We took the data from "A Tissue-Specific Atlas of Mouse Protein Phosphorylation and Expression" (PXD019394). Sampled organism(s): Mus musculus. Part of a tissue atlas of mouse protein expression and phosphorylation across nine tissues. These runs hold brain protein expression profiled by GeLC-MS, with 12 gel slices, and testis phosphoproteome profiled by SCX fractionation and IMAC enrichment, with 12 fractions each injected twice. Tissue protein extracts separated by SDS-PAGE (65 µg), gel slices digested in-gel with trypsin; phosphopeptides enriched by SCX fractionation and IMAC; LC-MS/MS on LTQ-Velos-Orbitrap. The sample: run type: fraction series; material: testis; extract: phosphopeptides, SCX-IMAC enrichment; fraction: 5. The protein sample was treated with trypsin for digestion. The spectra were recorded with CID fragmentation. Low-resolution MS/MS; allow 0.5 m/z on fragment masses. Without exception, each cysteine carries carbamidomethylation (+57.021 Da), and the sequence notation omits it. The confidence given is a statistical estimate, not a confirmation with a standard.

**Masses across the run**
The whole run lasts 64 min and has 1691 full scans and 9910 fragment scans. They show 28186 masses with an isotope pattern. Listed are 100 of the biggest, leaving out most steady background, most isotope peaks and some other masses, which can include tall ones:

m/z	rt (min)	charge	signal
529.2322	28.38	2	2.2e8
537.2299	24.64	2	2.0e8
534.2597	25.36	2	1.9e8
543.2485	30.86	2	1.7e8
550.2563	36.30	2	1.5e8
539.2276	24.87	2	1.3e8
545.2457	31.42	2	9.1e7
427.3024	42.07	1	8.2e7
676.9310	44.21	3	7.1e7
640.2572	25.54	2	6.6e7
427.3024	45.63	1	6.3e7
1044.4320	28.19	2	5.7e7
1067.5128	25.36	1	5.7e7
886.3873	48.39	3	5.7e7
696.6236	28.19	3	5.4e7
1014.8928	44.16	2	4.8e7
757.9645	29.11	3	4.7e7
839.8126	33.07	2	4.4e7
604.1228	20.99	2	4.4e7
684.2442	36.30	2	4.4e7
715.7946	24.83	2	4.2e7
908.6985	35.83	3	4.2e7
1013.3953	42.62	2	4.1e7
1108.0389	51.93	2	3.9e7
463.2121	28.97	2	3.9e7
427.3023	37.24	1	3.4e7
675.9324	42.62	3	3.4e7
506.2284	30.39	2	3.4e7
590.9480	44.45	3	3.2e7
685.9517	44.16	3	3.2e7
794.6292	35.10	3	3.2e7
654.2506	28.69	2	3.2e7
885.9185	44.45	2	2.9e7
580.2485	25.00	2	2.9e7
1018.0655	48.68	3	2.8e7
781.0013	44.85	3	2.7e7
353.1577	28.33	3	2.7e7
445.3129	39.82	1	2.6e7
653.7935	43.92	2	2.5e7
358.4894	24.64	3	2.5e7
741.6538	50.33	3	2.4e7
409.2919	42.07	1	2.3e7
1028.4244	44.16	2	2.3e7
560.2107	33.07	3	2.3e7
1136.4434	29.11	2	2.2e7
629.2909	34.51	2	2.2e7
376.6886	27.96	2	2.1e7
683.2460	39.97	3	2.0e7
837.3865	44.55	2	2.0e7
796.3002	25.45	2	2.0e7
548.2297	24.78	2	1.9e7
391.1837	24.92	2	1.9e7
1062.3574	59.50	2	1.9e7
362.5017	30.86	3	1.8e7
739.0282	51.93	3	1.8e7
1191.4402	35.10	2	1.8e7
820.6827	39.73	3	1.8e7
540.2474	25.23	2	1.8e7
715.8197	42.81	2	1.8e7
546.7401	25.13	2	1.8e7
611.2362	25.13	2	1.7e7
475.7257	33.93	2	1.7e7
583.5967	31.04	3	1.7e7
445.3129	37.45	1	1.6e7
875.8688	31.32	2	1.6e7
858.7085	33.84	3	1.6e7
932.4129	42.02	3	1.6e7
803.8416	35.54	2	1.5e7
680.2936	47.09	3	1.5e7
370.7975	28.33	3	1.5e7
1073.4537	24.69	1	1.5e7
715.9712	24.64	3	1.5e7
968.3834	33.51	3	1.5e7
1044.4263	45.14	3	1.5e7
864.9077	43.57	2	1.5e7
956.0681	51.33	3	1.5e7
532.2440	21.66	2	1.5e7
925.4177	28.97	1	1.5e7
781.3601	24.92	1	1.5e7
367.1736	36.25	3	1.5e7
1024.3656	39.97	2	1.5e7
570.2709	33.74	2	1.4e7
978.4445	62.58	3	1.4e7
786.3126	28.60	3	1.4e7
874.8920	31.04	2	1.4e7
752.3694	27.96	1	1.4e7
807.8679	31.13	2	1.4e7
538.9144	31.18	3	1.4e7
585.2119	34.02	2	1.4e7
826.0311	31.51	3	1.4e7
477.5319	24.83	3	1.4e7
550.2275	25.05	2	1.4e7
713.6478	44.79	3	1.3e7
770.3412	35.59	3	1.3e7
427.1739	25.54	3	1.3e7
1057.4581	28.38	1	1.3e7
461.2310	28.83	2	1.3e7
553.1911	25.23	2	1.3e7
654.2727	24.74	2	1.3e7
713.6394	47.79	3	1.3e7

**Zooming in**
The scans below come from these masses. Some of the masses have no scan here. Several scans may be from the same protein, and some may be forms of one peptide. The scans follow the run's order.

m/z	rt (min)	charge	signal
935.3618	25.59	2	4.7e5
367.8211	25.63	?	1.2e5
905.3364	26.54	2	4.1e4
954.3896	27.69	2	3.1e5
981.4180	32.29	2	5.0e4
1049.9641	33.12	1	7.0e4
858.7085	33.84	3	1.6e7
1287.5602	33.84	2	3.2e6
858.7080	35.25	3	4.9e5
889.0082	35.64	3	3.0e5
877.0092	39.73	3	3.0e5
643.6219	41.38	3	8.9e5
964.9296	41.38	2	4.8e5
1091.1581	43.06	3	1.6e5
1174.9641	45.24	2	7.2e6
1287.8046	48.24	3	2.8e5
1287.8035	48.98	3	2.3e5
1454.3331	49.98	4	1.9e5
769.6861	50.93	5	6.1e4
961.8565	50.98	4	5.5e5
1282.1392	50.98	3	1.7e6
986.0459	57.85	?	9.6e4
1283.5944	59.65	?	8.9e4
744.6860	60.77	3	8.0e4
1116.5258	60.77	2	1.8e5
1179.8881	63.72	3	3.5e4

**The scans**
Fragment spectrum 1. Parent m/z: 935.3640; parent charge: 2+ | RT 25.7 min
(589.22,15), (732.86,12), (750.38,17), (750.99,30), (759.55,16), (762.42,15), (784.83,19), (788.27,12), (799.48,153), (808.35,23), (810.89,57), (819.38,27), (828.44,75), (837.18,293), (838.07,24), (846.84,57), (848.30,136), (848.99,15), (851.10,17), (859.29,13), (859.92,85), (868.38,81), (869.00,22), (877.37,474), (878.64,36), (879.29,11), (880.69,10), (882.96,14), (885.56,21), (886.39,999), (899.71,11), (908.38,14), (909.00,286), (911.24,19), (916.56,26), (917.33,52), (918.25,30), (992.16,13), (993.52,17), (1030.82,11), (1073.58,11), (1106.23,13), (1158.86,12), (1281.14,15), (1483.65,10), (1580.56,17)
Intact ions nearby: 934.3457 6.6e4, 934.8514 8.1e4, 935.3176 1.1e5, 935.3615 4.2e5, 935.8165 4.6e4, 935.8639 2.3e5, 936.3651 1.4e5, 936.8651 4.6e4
Ion assignments: 750.99 [y14-98(2+)] | 799.48 [y15-98(2+)] | 848.30 [y15(2+)] | 877.37 [b8] | 878.64 [y8] | 886.39 [p-98(2+)]
First choice: SSPS[+79.9663]TGS[+79.9663]LDSGNESKEK [0.25]; or SSPS[+79.9663]T[+79.9663]GSLDSGNESKEK [0.15]; or SS[+79.9663]PS[+79.9663]TGSLDSGNESKEK [0.10]; or SS[+79.9663]PSTGS[+79.9663]LDSGNESKEK [0.10]; or another sequence or form [0.40]
The peaks do not settle the modification site.
Protein: Arf-GAP with coiled-coil, ANK repeat and PH domain-containing protein 2 (Acap2, Q6ZQK5), if the peptide is right

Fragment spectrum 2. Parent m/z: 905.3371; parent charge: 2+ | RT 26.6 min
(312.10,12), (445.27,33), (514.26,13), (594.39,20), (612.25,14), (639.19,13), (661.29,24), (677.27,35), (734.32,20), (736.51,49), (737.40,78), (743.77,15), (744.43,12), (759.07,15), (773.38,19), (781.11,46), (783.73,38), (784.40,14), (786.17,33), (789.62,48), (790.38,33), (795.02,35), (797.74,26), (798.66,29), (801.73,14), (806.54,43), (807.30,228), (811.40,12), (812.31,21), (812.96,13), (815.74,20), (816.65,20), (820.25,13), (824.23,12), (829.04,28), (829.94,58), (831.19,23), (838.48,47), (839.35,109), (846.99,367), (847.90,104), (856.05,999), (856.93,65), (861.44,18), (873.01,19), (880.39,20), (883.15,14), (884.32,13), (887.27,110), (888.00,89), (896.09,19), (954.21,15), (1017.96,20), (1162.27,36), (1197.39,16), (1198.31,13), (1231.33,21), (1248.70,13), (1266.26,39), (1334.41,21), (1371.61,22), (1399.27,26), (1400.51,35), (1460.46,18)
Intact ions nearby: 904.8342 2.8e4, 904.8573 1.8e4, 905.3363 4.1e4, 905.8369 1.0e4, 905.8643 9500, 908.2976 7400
Ion assignments: 445.27 [y3] | 786.17 [y6] | 856.05 [p-98(2+)] | 887.27 [y7] | 1162.27 [y9]
First choice: [+42.0106]-TTCSRQFTSSS[+79.9663]S[+79.9663]MK [0.60]; or another sequence or form [0.40]
Protein: Keratin, type I cytoskeletal 14 (KRT14, P02533, Homo sapiens) (or a close relative), a common contaminant, if the peptide is right

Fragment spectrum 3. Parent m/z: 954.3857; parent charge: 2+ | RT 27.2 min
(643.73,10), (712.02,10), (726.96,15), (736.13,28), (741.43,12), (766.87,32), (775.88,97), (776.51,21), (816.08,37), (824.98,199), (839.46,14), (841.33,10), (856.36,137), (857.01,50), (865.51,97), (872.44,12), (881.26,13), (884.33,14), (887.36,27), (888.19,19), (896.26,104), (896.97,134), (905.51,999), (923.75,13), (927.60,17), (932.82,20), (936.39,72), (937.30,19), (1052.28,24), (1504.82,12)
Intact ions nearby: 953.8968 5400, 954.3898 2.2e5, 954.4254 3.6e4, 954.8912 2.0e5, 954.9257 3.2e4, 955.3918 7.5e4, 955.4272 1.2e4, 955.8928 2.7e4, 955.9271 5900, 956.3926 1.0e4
Ion assignments: 775.88 [y15-98(2+)] | 816.08 [y15-18(2+)] | 824.98 [y15(2+)] | 865.51 [b8-18] | 905.51 [p-98(2+)] | 927.60 [y9-98]
First choice: MQPQS[+79.9663]SGSLRS[+79.9663]NAGAEK [0.30]; or MQPQSS[+79.9663]GSLRS[+79.9663]NAGAEK [0.15]; or MQPQSSGS[+79.9663]LRS[+79.9663]NAGAEK [0.15]; or MQPQS[+79.9663]SGS[+79.9663]LRSNAGAEK [0.15]; or another sequence or form [0.25]
The peaks do not settle the modification site.
Protein: Bridge-like lipid transfer protein family member 1 (Bltp1, A2AAE1), if the peptide is right

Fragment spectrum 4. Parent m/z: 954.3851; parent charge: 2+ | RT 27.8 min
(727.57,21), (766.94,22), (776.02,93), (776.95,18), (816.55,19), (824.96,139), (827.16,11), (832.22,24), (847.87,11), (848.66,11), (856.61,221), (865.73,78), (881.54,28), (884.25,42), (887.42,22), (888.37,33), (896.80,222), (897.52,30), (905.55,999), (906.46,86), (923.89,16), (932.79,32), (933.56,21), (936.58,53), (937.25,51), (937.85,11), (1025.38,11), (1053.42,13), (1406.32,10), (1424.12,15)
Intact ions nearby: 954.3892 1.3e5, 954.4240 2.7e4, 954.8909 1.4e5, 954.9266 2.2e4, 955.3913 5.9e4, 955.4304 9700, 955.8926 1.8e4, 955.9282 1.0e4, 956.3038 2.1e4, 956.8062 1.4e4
Ion assignments: 727.57 [y14-98(2+)] | 776.02 [y15-98(2+)] | 824.96 [y15(2+)] | 832.22 [b16-98(2+)] | 881.54 [b16(2+)] | 905.55 [p-98(2+)]
First choice: MQPQS[+79.9663]SGSLRS[+79.9663]NAGAEK [0.30]; or MQPQSS[+79.9663]GSLRS[+79.9663]NAGAEK [0.20]; or MQPQSSGS[+79.9663]LRS[+79.9663]NAGAEK [0.20]; or MQPQS[+79.9663]SGS[+79.9663]LRSNAGAEK [0.05]; or another sequence or form [0.25]
The peaks do not settle the modification site.
Protein: Bridge-like lipid transfer protein family member 1 (Bltp1, A2AAE1), if the peptide is right

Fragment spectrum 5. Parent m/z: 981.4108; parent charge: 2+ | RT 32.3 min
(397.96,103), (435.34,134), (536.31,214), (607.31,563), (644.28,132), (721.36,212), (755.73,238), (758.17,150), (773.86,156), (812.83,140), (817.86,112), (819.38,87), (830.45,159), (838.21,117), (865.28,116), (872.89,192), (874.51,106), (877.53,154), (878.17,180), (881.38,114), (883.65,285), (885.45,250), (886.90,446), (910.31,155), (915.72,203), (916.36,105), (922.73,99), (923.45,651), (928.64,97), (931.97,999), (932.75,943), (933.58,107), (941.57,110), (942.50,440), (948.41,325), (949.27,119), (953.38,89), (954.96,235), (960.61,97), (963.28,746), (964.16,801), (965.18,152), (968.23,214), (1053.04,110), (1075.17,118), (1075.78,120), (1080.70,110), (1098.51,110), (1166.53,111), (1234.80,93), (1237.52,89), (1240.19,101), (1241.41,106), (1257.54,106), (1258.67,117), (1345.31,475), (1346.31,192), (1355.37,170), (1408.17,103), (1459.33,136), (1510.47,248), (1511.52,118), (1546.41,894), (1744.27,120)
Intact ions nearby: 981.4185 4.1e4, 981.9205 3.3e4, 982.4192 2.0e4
Ion assignments: 435.34 [y5] | 536.31 [y6] | 607.31 [y7] | 721.36 [y8] | 773.86 [y15(2+)] | 830.45 [y16(2+)] | 931.97 [p-98(2+)] | 1098.51 [y11] | 1241.41 [b12] | 1257.54 [b13-98] | 1258.67 [y12] | 1345.31 [y13] | 1346.31 [y13+i] | 1355.37 [b13] | 1510.47 [b15-17] | 1511.52 [b15-17+i] | 1546.41 [y15]
First choice: SSGAISNSCS[+79.9663]PLNATSGSGK [0.98]
Protein: Spindle and centriole-associated protein 1 (Spice1, Q8C804)

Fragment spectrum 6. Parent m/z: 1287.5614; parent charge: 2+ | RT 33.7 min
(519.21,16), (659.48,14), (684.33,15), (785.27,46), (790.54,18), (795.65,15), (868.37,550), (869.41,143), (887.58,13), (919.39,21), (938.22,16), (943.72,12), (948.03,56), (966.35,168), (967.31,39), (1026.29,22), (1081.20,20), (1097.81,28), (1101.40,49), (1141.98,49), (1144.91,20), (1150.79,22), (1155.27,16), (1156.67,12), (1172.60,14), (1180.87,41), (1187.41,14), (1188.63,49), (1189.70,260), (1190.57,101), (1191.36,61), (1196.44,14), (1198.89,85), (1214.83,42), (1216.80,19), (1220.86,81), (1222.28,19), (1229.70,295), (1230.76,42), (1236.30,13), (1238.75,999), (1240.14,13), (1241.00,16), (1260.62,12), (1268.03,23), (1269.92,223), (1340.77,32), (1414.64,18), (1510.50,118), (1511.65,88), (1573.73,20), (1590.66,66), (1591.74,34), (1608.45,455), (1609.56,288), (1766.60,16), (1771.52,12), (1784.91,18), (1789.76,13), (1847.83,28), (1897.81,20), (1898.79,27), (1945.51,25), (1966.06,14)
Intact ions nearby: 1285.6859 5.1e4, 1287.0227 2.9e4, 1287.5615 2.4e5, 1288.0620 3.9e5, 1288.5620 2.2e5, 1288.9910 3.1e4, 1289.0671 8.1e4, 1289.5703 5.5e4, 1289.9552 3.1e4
Ion assignments: 785.27 [b7] | 868.37 [b8-98] | 869.41 [b8-98+i] | 919.39 [y8] | 966.35 [b8] | 967.31 [b8+i] | 1101.40 [b21-98(2+)] | 1144.91 [y20(2+)] | 1238.75 [p-98(2+)] | 1510.50 [y15-98] | 1590.66 [y15-18] | 1591.74 [y15-18+i] | 1608.45 [y15] | 1609.56 [y15+i] | 1847.83 [y17-98]
First choice: IATQSQRT[+79.9663]PPGS[+79.9663]PSSELSAEDQK [0.90]
Protein: Spindle and centriole-associated protein 1 (Spice1, Q8C804)

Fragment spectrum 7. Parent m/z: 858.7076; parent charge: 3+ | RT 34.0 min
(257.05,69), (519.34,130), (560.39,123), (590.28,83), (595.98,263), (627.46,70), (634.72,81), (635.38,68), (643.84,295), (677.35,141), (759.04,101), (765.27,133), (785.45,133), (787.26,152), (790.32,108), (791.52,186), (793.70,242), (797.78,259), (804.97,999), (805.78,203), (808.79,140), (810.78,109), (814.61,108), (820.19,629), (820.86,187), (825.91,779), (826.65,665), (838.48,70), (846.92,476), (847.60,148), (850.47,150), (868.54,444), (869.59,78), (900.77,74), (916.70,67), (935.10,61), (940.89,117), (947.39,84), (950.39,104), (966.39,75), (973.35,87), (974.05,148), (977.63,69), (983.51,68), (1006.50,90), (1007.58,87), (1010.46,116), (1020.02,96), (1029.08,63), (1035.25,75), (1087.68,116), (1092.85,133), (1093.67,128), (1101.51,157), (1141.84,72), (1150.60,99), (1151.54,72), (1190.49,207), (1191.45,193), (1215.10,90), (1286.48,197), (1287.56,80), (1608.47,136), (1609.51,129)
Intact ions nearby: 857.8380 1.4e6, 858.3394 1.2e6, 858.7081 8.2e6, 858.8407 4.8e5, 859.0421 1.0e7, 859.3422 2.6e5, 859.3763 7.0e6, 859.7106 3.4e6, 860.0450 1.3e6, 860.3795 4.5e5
Ion assignments: 257.05 [y2-18] | 519.34 [y4] | 560.39 [b11-98(2+)] | 590.28 [y5] | 595.98 [y11(2+)] | 643.84 [b12-98(2+)] | 677.35 [y6] | 785.45 [b7] | 790.32 [y7] | 804.97 [y15(2+)] | 825.91 [p-98(3+)] | 868.54 [b8-98] | 869.59 [b8-98+i] | 900.77 [b17-98(2+)] | 940.89 [b17-17(2+) or b17-18(2+)] | 966.39 [b8] | 973.35 [y17(2+)] | 1006.50 [y9] | 1092.85 [b20(2+)] | 1101.51 [b21-98(2+)] | 1150.60 [b21(2+)] | 1190.49 [y11] | 1191.45 [y11+i] | 1286.48 [b12-98] | 1287.56 [b12-98+i] | 1608.47 [y15] | 1609.51 [y15+i]
First choice: IATQSQRT[+79.9663]PPGS[+79.9663]PSSELSAEDQK [0.35]; or IATQS[+79.9663]QRTPPGS[+79.9663]PSSELSAEDQK [0.30]; or IAT[+79.9663]QSQRTPPGS[+79.9663]PSSELSAEDQK [0.30]
The peaks do not settle the modification site.
Protein: Spindle and centriole-associated protein 1 (Spice1, Q8C804)

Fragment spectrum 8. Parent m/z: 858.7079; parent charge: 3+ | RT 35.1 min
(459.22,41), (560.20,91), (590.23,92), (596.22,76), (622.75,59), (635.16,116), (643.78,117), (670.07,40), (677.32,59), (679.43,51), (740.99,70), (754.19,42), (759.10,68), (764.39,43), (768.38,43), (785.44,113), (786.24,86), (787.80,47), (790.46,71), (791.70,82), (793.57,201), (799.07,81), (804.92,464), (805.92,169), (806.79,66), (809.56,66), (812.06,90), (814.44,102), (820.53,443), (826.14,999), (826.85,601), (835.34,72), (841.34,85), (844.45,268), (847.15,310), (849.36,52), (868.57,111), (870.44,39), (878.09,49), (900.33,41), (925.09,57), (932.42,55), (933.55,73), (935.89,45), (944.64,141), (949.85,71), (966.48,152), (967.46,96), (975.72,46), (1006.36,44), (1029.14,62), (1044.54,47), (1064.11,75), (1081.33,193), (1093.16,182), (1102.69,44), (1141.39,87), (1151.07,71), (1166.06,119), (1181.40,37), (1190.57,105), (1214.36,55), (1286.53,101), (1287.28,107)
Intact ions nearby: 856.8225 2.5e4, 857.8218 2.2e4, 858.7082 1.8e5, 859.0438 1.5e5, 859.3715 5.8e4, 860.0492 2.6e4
Ion assignments: 560.20 [b11-98(2+)] | 590.23 [y5] | 643.78 [b12-98(2+)] | 677.32 [y6] | 679.43 [y12(2+)] | 790.46 [y7] | 804.92 [y15(2+)] | 826.14 [p-98(3+)] | 868.57 [b8-98] | 900.33 [b17-98(2+)] | 933.55 [y17(2+)] | 966.48 [b8] | 967.46 [b8+i] | 1006.36 [y9] | 1081.33 [y19(2+)] | 1093.16 [b20(2+)] | 1141.39 [b21-18(2+)] | 1190.57 [y11] | 1286.53 [b12-98]
First choice: IATQS[+79.9663]QRTPPGS[+79.9663]PSSELSAEDQK [0.50]; or IATQSQRT[+79.9663]PPGS[+79.9663]PSSELSAEDQK [0.25]; or IAT[+79.9663]QSQRTPPGS[+79.9663]PSSELSAEDQK [0.20]
The peaks do not settle the modification site.
Protein: Spindle and centriole-associated protein 1 (Spice1, Q8C804)

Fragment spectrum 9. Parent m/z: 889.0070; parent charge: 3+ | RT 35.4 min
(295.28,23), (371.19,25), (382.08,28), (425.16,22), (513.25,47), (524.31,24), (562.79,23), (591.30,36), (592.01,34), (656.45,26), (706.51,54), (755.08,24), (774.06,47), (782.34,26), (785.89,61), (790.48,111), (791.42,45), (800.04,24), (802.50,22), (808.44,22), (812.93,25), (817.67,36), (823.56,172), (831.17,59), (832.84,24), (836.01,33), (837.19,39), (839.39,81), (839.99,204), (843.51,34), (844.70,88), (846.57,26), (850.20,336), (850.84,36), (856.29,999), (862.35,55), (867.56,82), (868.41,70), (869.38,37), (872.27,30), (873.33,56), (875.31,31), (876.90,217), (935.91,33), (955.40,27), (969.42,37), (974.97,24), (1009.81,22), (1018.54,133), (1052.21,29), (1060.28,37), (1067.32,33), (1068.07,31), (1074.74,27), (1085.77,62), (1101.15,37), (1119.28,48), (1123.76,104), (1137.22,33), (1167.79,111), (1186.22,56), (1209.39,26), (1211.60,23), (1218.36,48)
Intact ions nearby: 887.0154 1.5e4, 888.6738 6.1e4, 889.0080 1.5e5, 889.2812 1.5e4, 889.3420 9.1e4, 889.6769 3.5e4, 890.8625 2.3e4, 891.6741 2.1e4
Ion assignments: 513.25 [b6-18] | 524.31 [y4] | 785.89 [b16-98(2+)] | 850.20 [b17-98(2+)] | 856.29 [p-98(3+)] | 955.40 [y16(2+)] | 1018.54 [y18-98(2+) or b19-18(2+)] | 1123.76 [y19(2+)] | 1137.22 [b22-98(2+)] | 1167.79 [y20(2+)]
First choice: ASATSLS[+79.9663]GS[+79.9663]DSETEGKQPCSDDFK with an M+1 precursor [0.35]; or ASATSLS[+79.9663]GSDS[+79.9663]ETEGKQPCSDDFK with an M+1 precursor [0.15]; or ASATSLSGS[+79.9663]DS[+79.9663]ETEGKQPCSDDFK with an M+1 precursor [0.15]; or ASATSLS[+79.9663]GSDSET[+79.9663]EGKQPCSDDFK with an M+1 precursor [0.15]; or another sequence or form [0.20]
The peaks do not settle the modification site.
Protein: Cap-specific mRNA (nucleoside-2'-O-)-methyltransferase 1 (Cmtr1, Q9DBC3), if the peptide is right

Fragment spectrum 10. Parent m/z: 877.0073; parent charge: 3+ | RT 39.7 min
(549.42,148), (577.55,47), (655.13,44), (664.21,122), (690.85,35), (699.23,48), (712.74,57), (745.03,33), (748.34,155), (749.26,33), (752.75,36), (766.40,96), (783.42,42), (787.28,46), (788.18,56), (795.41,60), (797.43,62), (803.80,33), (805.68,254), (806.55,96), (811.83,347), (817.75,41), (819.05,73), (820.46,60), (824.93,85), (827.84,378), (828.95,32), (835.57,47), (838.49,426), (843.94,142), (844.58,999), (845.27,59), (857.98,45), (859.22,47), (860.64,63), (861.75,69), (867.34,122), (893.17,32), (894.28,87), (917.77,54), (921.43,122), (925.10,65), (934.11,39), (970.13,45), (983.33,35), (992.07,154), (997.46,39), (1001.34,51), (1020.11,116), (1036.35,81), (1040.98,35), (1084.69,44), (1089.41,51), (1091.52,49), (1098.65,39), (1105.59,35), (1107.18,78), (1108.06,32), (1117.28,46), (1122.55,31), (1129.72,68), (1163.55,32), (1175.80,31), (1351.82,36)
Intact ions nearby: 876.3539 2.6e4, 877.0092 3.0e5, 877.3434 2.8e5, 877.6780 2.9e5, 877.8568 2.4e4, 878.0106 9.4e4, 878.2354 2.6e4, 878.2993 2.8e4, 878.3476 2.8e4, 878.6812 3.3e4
Ion assignments: 549.42 [y5 or b9(2+)] | 664.21 [y6] | 699.23 [b6-18] | 712.74 [b12-98(2+)] | 748.34 [b13-98(2+)] | 766.40 [y14(2+)] | 797.43 [b13(2+)] | 805.68 [b14-98(2+)] | 844.58 [p-98(3+)] | 867.34 [b7-17] | 921.43 [y9] | 992.07 [b18-98(2+)] | 1036.35 [y10] | 1040.98 [b18(2+)] | 1091.52 [y19(2+)] | 1163.55 [b21(2+)]
First choice: TCEGRLS[+79.9663]VDS[+79.9663]QEADSGLDSGTER [0.40]; or T[+79.9663]CEGRLSVDS[+79.9663]QEADSGLDSGTER [0.30]; or T[+79.9663]CEGRLS[+79.9663]VDSQEADSGLDSGTER [0.20]
The peaks do not settle the modification site.
Protein: Rho guanine nucleotide exchange factor 11 (Arhgef11, Q68FM7)

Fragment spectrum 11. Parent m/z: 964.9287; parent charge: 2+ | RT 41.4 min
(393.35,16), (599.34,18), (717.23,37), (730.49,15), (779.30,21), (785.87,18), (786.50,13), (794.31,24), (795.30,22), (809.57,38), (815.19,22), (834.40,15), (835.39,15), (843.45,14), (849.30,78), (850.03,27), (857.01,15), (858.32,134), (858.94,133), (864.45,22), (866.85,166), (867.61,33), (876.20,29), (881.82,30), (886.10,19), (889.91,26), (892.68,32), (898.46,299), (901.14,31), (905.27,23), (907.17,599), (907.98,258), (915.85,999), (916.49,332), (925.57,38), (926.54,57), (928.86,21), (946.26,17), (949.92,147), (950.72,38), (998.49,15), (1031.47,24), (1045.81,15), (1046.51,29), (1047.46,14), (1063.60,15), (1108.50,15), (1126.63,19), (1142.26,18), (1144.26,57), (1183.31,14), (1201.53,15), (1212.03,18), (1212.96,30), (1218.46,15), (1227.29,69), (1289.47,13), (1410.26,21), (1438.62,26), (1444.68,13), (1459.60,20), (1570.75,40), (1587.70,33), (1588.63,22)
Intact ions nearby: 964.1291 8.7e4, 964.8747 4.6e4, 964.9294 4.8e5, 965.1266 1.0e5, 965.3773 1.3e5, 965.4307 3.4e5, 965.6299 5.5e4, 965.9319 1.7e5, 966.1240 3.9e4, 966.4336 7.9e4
Ion assignments: 717.23 [b5] | 834.40 [b7-98] | 858.32 [b15-98(2+)] | 898.46 [y8] | 907.17 [b15(2+)] | 915.85 [p-98(2+)] | 1031.47 [b8] | 1046.51 [b9-98] | 1047.46 [b9-98+i] | 1144.26 [b9] | 1438.62 [y13] | 1459.60 [b13-98]
First choice: S[+79.9663]RS[+79.9663]PESQVIGENIKQP [0.95]
Protein: Zinc finger Ran-binding domain-containing protein 2 (Zranb2, D3Z4U0)

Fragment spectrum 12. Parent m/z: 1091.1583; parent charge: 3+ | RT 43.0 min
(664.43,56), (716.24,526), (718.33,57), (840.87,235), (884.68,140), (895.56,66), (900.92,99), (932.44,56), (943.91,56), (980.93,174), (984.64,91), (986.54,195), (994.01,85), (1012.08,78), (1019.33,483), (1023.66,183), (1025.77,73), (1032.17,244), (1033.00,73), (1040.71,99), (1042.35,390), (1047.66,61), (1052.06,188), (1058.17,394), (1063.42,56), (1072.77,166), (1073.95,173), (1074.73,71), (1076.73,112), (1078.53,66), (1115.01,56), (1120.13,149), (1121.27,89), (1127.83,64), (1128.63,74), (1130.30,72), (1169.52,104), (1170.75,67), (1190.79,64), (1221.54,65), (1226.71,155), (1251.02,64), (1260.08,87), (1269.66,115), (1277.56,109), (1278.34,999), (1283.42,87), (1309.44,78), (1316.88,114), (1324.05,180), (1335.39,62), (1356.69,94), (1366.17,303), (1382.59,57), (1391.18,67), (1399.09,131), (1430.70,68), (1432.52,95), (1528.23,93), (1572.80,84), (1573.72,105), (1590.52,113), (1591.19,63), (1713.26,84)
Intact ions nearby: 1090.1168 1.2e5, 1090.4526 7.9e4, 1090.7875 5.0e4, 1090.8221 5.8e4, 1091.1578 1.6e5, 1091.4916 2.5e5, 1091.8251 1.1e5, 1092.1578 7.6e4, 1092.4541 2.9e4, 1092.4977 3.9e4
Ion assignments: 716.24 [y6] | 840.87 [y16(2+)] | 884.68 [y17(2+)] | 984.64 [y19(2+)] | 1019.33 [y20-18(2+) or y20-17(2+)] | 1023.66 [b20(2+)] | 1052.06 [b21(2+)] | 1076.73 [y21(2+)] | 1120.13 [y22(2+)] | 1169.52 [y10] | 1226.71 [y11] | 1269.66 [b25-18(2+)] | 1277.56 [y25(2+)] | 1278.34 [b25(2+)] | 1382.59 [b27-18(2+)] | 1399.09 [y27(2+)] | 1573.72 [b15-18]
First choice: [+43.0058]-METAKDGEQSPSEASPSAQAGPENIPEPMSR [0.35]; or another sequence or form [0.65]
Protein: Trafficking protein particle complex subunit 12 (Trappc12, Q8K2L8), if the peptide is right

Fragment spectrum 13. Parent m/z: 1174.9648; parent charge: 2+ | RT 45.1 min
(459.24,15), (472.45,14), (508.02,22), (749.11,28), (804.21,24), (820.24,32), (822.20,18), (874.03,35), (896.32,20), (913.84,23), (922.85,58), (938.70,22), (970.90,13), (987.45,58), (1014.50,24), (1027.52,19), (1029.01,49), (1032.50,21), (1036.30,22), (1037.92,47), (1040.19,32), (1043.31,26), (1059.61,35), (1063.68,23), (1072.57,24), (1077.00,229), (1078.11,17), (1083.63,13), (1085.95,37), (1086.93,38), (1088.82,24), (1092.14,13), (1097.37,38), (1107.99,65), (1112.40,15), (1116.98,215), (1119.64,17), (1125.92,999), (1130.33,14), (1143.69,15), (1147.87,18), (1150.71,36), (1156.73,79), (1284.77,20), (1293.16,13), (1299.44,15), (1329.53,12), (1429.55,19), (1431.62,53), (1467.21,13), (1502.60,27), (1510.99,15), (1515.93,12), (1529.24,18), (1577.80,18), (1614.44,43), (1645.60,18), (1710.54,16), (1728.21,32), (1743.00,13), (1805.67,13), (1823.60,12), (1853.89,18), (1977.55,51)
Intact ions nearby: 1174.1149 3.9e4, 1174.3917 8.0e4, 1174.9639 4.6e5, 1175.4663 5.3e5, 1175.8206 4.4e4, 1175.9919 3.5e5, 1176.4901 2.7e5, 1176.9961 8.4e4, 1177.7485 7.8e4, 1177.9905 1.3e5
Ion assignments: 508.02 [y5] | 749.11 [y7] | 804.21 [b7-98] | 820.24 [y8] | 874.03 [a7] | 922.85 [b16-98(2+)] | 987.45 [b17-98(2+)] | 1032.50 [y10-18] | 1036.30 [b17(2+)] | 1037.92 [b18-98(2+)] | 1086.93 [b18(2+)] | 1125.92 [p-98(2+)] | 1614.44 [y14] | 1977.55 [y17]
First choice: FSHSYLS[+79.9663]DS[+79.9663]DTEAKLTETSA [0.45]; or FSHSYLSDS[+79.9663]DT[+79.9663]EAKLTETSA [0.25]; or FSHSYLS[+79.9663]DSDT[+79.9663]EAKLTETSA [0.05]; or another sequence or form [0.25]
The peaks do not settle the modification site.
Protein: Unconventional myosin-XVIIIa (Myo18a, Q9JMH9), if the peptide is right

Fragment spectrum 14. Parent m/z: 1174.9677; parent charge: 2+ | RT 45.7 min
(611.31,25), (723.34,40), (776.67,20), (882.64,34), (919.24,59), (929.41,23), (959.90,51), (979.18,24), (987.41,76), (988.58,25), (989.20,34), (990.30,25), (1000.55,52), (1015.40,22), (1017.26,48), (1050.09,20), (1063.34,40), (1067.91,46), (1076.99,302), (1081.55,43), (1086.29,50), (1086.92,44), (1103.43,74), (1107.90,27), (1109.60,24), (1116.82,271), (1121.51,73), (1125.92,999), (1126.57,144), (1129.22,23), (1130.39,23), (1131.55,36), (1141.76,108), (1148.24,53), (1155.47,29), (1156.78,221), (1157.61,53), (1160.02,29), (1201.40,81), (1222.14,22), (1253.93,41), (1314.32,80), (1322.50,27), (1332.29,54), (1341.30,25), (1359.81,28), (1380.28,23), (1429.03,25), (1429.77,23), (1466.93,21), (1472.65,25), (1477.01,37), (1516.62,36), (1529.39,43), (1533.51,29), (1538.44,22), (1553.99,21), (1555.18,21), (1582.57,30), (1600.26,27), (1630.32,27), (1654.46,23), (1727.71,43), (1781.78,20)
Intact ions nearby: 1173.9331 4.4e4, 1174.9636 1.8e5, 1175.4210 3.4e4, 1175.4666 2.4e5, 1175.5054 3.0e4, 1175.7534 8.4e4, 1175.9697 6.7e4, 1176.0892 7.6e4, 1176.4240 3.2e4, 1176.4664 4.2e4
Ion assignments: 919.24 [b8-98] | 1017.26 [b8] | 1086.29 [b9-98] | 1125.92 [p-98(2+)] | 1201.40 [b10-98] | 1516.62 [y14-98] | 1529.39 [b12] | 1582.57 [b13-18] | 1727.71 [y15]
First choice: FSHSYLS[+79.9663]DS[+79.9663]DTEAKLTETSA [0.45]; or FSHS[+79.9663]YLSDS[+79.9663]DTEAKLTETSA [0.15]; or FS[+79.9663]HSYLSDS[+79.9663]DTEAKLTETSA [0.10]; or FSHSYLS[+79.9663]DSDT[+79.9663]EAKLTETSA [0.10]; or another sequence or form [0.20]
The peaks do not settle the modification site.
Protein: Unconventional myosin-XVIIIa (Myo18a, Q9JMH9)

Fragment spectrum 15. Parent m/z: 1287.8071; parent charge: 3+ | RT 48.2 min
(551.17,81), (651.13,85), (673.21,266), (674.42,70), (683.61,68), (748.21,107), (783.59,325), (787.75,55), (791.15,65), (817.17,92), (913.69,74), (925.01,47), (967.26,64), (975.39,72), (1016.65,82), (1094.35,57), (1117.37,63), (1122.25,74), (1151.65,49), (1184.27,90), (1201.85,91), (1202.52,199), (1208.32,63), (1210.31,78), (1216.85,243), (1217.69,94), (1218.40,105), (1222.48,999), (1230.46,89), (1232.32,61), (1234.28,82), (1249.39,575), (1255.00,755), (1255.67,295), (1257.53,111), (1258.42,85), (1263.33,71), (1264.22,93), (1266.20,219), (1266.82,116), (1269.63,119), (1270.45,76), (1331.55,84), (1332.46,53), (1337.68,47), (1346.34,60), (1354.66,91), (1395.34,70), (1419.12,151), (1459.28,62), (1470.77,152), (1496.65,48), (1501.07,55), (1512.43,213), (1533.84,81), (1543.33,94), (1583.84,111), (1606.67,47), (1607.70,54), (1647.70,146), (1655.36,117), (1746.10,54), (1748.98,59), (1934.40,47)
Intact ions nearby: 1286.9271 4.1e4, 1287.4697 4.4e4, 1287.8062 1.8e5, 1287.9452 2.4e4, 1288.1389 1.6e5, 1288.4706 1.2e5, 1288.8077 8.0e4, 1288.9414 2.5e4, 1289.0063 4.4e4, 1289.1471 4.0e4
Ion assignments: 551.17 [b4] | 673.21 [y6] | 683.61 [y12(2+)] | 748.21 [y13(2+)] | 783.59 [y14(2+)] | 913.69 [y16(2+)] | 1016.65 [y9] | 1117.37 [y20-98(2+)] | 1184.27 [b19(2+)] | 1201.85 [y21(2+)] | 1216.85 [y22-98(2+) or y31-98(3+)] | 1218.40 [y11] | 1249.39 [y31(3+)] | 1255.00 [p-98(3+)] | 1266.20 [y22(2+)] | 1354.66 [y24-98(2+)] | 1419.12 [y25-98(2+)] | 1512.43 [b12-17] | 1606.67 [y28-98(2+)] | 1655.36 [y28(2+) or b14-98] | 1748.98 [y29(2+)]
First choice: NSYWQCSECDQAGS[+79.9663]S[+79.9663]DMEAEM[+15.9949]AMETLPDGTKR with an M+1 precursor [0.40]; or NSYWQCSECDQAGS[+79.9663]S[+79.9663]DMEAEMAM[+15.9949]ETLPDGTKR with an M+1 precursor [0.35]; or another sequence or form [0.25]
The peaks do not settle the modification site.
Protein: PHD finger protein 14 (Phf14, Q9D4H9), if the peptide is right

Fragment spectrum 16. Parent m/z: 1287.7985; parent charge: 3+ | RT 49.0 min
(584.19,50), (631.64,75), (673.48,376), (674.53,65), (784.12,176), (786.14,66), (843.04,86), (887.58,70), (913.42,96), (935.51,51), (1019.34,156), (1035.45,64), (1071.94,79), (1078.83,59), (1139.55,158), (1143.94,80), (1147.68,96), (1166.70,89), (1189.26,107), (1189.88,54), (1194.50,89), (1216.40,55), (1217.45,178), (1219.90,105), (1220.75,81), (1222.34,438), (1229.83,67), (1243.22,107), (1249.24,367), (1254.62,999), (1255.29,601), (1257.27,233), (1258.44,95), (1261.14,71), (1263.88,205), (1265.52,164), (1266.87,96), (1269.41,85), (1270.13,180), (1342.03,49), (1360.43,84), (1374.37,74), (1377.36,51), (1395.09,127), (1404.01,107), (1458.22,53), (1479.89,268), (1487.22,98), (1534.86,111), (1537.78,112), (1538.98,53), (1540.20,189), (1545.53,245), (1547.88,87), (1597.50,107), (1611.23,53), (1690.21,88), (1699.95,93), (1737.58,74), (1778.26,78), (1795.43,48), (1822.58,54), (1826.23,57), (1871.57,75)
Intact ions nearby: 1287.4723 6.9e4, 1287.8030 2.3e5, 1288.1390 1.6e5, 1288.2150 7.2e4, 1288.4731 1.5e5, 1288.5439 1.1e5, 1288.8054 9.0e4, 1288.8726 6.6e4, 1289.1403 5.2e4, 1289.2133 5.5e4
Ion assignments: 673.48 [y6] | 674.53 [y6+i] | 887.58 [y8] | 913.42 [y16(2+)] | 1139.55 [b18-18(2+)] | 1147.68 [y10] | 1166.70 [y20(2+)] | 1254.62 [p-98(3+)] | 1545.53 [b26-98(2+)] | 1822.58 [b15-98]
First choice: NSYWQCSECDQAGS[+79.9663]S[+79.9663]DMEAEM[+15.9949]AMETLPDGTKR with an M+1 precursor [0.15]; or NSYWQCSECDQ[+0.9840]AGS[+79.9663]S[+79.9663]DM[+15.9949]EAEMAMETLPDGTKR [0.15]; or NSYWQCSECDQAGS[+79.9663]S[+79.9663]DM[+15.9949]EAEMAMETLPDGTKR with an M+1 precursor [0.10]; or N[+0.9840]SYWQCSECDQAGS[+79.9663]S[+79.9663]DM[+15.9949]EAEMAMETLPDGTKR [0.10]; or another sequence or form [0.50]
Protein: PHD finger protein 14 (Phf14, Q9D4H9), if the peptide is right

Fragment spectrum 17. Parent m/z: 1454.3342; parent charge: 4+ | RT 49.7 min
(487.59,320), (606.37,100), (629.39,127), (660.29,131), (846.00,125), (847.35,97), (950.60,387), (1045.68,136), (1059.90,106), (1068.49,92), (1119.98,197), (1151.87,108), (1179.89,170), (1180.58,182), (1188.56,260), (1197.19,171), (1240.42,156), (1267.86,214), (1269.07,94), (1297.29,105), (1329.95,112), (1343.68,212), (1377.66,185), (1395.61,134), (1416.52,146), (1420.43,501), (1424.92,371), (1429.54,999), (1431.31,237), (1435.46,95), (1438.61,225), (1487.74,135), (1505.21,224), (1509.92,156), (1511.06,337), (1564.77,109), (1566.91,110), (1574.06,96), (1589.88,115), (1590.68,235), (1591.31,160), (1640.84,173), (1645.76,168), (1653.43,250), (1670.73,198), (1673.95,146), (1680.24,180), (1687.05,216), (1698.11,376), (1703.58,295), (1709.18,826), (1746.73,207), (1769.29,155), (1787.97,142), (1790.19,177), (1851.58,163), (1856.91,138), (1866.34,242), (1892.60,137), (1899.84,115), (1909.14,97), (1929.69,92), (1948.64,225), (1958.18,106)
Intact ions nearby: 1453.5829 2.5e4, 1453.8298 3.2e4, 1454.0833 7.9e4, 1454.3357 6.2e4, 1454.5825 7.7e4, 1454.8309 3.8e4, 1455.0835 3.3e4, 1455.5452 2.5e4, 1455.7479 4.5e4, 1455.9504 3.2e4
Ion assignments: none made
First choice: no reliable match

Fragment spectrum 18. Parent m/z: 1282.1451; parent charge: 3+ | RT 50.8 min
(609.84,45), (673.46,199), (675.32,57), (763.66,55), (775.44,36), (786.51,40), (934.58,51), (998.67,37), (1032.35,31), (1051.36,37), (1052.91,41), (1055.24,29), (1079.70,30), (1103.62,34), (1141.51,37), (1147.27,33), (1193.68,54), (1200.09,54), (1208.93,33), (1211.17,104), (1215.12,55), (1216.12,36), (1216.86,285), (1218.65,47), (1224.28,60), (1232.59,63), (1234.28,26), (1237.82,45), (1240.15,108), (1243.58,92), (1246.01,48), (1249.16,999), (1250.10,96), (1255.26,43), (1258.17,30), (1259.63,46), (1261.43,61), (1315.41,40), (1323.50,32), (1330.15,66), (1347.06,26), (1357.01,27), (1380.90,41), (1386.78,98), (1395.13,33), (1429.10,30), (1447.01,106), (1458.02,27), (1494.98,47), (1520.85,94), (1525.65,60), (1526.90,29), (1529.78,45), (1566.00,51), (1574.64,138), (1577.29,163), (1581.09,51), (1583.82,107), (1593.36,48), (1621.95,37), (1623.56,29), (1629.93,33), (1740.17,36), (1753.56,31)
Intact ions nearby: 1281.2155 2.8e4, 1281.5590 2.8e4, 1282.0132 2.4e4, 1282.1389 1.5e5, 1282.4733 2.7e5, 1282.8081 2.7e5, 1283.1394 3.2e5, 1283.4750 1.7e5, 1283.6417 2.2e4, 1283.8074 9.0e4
Ion assignments: 1055.24 [b8] | 1147.27 [y10] | 1193.68 [y21(2+)] | 1249.16 [p-98(3+)] | 1315.41 [y23(2+)] | 1330.15 [b10] | 1386.78 [y24-17(2+) or y24-18(2+)] | 1520.85 [b25-18(2+)] | 1529.78 [b25(2+)] | 1574.64 [y27-18(2+) or y27-17(2+)] | 1577.29 [b26-18(2+)] | 1583.82 [y27(2+)]
First choice: NSYWQCSECDQAGS[+79.9663]S[+79.9663]DMEAEMAMETLPDGTKR [0.85]; or another sequence or form [0.15]
Protein: PHD finger protein 14 (Phf14, Q9D4H9)

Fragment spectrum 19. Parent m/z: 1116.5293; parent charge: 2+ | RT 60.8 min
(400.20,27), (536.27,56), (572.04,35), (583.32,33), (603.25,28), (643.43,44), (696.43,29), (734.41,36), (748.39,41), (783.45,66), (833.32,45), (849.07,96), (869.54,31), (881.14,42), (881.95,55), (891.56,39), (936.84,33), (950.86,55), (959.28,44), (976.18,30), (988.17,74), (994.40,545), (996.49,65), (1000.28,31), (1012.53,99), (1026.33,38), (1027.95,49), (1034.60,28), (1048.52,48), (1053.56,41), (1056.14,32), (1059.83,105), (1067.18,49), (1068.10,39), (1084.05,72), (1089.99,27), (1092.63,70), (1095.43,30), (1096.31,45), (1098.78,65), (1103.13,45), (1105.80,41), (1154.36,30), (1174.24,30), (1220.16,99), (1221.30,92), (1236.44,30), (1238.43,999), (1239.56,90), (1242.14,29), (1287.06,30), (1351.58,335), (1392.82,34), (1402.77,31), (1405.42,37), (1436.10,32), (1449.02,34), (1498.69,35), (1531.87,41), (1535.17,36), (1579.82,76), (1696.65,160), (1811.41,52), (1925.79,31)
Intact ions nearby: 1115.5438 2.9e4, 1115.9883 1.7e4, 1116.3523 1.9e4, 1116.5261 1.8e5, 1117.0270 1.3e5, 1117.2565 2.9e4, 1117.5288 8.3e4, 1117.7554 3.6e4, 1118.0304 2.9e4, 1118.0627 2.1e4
Ion assignments: 536.27 [b4] | 583.32 [y4] | 696.43 [y5] | 734.41 [b6] | 783.45 [y6] | 849.07 [y14(2+)] | 994.40 [b8] | 1012.53 [y8] | 1059.83 [y17(2+)] | 1238.43 [y10] | 1239.56 [y10+i] | 1351.58 [y11] | 1498.69 [y12] | 1696.65 [y14] | 1925.79 [b16-18]
First choice: LFCDPTFLPENDSLFFNR [0.99]
Protein: Calpain-6 (Capn6, O35646)

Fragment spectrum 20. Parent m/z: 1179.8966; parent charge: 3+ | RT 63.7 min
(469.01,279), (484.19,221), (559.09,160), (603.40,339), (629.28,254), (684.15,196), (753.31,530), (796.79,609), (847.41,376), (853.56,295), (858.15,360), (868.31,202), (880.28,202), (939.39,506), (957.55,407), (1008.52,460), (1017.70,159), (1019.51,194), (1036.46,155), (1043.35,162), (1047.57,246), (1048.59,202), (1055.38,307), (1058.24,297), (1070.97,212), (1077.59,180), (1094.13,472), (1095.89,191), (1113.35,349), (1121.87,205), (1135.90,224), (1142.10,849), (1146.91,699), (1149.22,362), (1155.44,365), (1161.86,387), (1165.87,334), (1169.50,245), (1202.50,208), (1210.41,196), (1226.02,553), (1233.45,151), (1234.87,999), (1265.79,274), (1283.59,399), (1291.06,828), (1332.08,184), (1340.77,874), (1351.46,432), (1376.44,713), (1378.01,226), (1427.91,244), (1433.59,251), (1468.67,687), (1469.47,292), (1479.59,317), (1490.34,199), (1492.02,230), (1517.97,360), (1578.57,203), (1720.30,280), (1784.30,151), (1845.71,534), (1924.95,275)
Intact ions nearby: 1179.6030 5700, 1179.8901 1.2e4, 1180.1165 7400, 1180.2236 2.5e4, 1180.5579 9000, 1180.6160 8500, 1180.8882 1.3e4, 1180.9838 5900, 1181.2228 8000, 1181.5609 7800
Ion assignments: none made
First choice: no confident match

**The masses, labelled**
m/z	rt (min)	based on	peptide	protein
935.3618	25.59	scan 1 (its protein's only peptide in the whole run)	SSPS[+79.9663]TGS[+79.9663]LDSGNESKEK (only a guess)	Acap2, if the peptide is right (rests on one peptide)
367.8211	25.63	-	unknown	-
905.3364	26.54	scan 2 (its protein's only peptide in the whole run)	[+42.0106]-TTCSRQFTSSS[+79.9663]S[+79.9663]MK (uncertain)	KRT14 of Homo sapiens (or a close relative), a contaminant, if the peptide is right (rests on one peptide)
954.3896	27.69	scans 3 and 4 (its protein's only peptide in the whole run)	MQPQS[+79.9663]SGSLRS[+79.9663]NAGAEK (only a guess)	Bltp1, if the peptide is right (rests on one peptide)
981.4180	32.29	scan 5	SSGAISNSCS[+79.9663]PLNATSGSGK	Spice1
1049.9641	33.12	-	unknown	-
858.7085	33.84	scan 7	IATQSQRT[+79.9663]PPGS[+79.9663]PSSELSAEDQK (site uncertain)	Spice1
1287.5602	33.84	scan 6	IATQSQRT[+79.9663]PPGS[+79.9663]PSSELSAEDQK	Spice1
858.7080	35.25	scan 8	IATQS[+79.9663]QRTPPGS[+79.9663]PSSELSAEDQK (site uncertain)	Spice1
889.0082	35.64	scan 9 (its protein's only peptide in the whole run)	ASATSLS[+79.9663]GS[+79.9663]DSETEGKQPCSDDFK with an M+1 precursor (only a guess)	Cmtr1, if the peptide is right (rests on one peptide)
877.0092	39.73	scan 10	TCEGRLS[+79.9663]VDS[+79.9663]QEADSGLDSGTER (site uncertain)	Arhgef11
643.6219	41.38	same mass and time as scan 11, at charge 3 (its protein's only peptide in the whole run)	S[+79.9663]RS[+79.9663]PESQVIGENIKQP	Zranb2 (rests on one peptide)
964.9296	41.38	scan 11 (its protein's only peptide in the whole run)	S[+79.9663]RS[+79.9663]PESQVIGENIKQP	Zranb2 (rests on one peptide)
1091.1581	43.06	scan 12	[+43.0058]-METAKDGEQSPSEASPSAQAGPENIPEPMSR (only a guess)	Trappc12, if the peptide is right
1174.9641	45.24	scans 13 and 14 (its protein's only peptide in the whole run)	FSHSYLS[+79.9663]DS[+79.9663]DTEAKLTETSA (only a guess)	Myo18a, if the peptide is right (rests on one peptide)
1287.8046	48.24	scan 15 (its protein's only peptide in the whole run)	NSYWQCSECDQAGS[+79.9663]S[+79.9663]DMEAEM[+15.9949]AMETLPDGTKR with an M+1 precursor (only a guess)	Phf14, if the peptide is right (rests on one peptide)
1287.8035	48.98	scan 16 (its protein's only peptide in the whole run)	NSYWQCSECDQAGS[+79.9663]S[+79.9663]DMEAEM[+15.9949]AMETLPDGTKR with an M+1 precursor (only a guess)	Phf14, if the peptide is right (rests on one peptide)
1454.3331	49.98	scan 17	unknown	-
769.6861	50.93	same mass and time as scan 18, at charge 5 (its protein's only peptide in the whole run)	NSYWQCSECDQAGS[+79.9663]S[+79.9663]DMEAEMAMETLPDGTKR	Phf14 (rests on one peptide)
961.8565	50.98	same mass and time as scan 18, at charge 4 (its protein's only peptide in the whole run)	NSYWQCSECDQAGS[+79.9663]S[+79.9663]DMEAEMAMETLPDGTKR	Phf14 (rests on one peptide)
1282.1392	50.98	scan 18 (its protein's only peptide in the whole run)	NSYWQCSECDQAGS[+79.9663]S[+79.9663]DMEAEMAMETLPDGTKR	Phf14 (rests on one peptide)
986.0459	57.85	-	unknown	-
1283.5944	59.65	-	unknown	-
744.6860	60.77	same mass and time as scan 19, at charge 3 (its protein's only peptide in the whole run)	LFCDPTFLPENDSLFFNR	Capn6 (rests on one peptide)
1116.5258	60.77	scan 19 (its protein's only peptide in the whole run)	LFCDPTFLPENDSLFFNR	Capn6 (rests on one peptide)
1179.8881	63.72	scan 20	unknown	-

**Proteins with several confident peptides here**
- Scans 5, 6, 7 and 8: 2 peptides of Spindle and centriole-associated protein 1 (Spice1, Q8C804). These scans cover residues 229-251 and 815-834 of its 860 residues.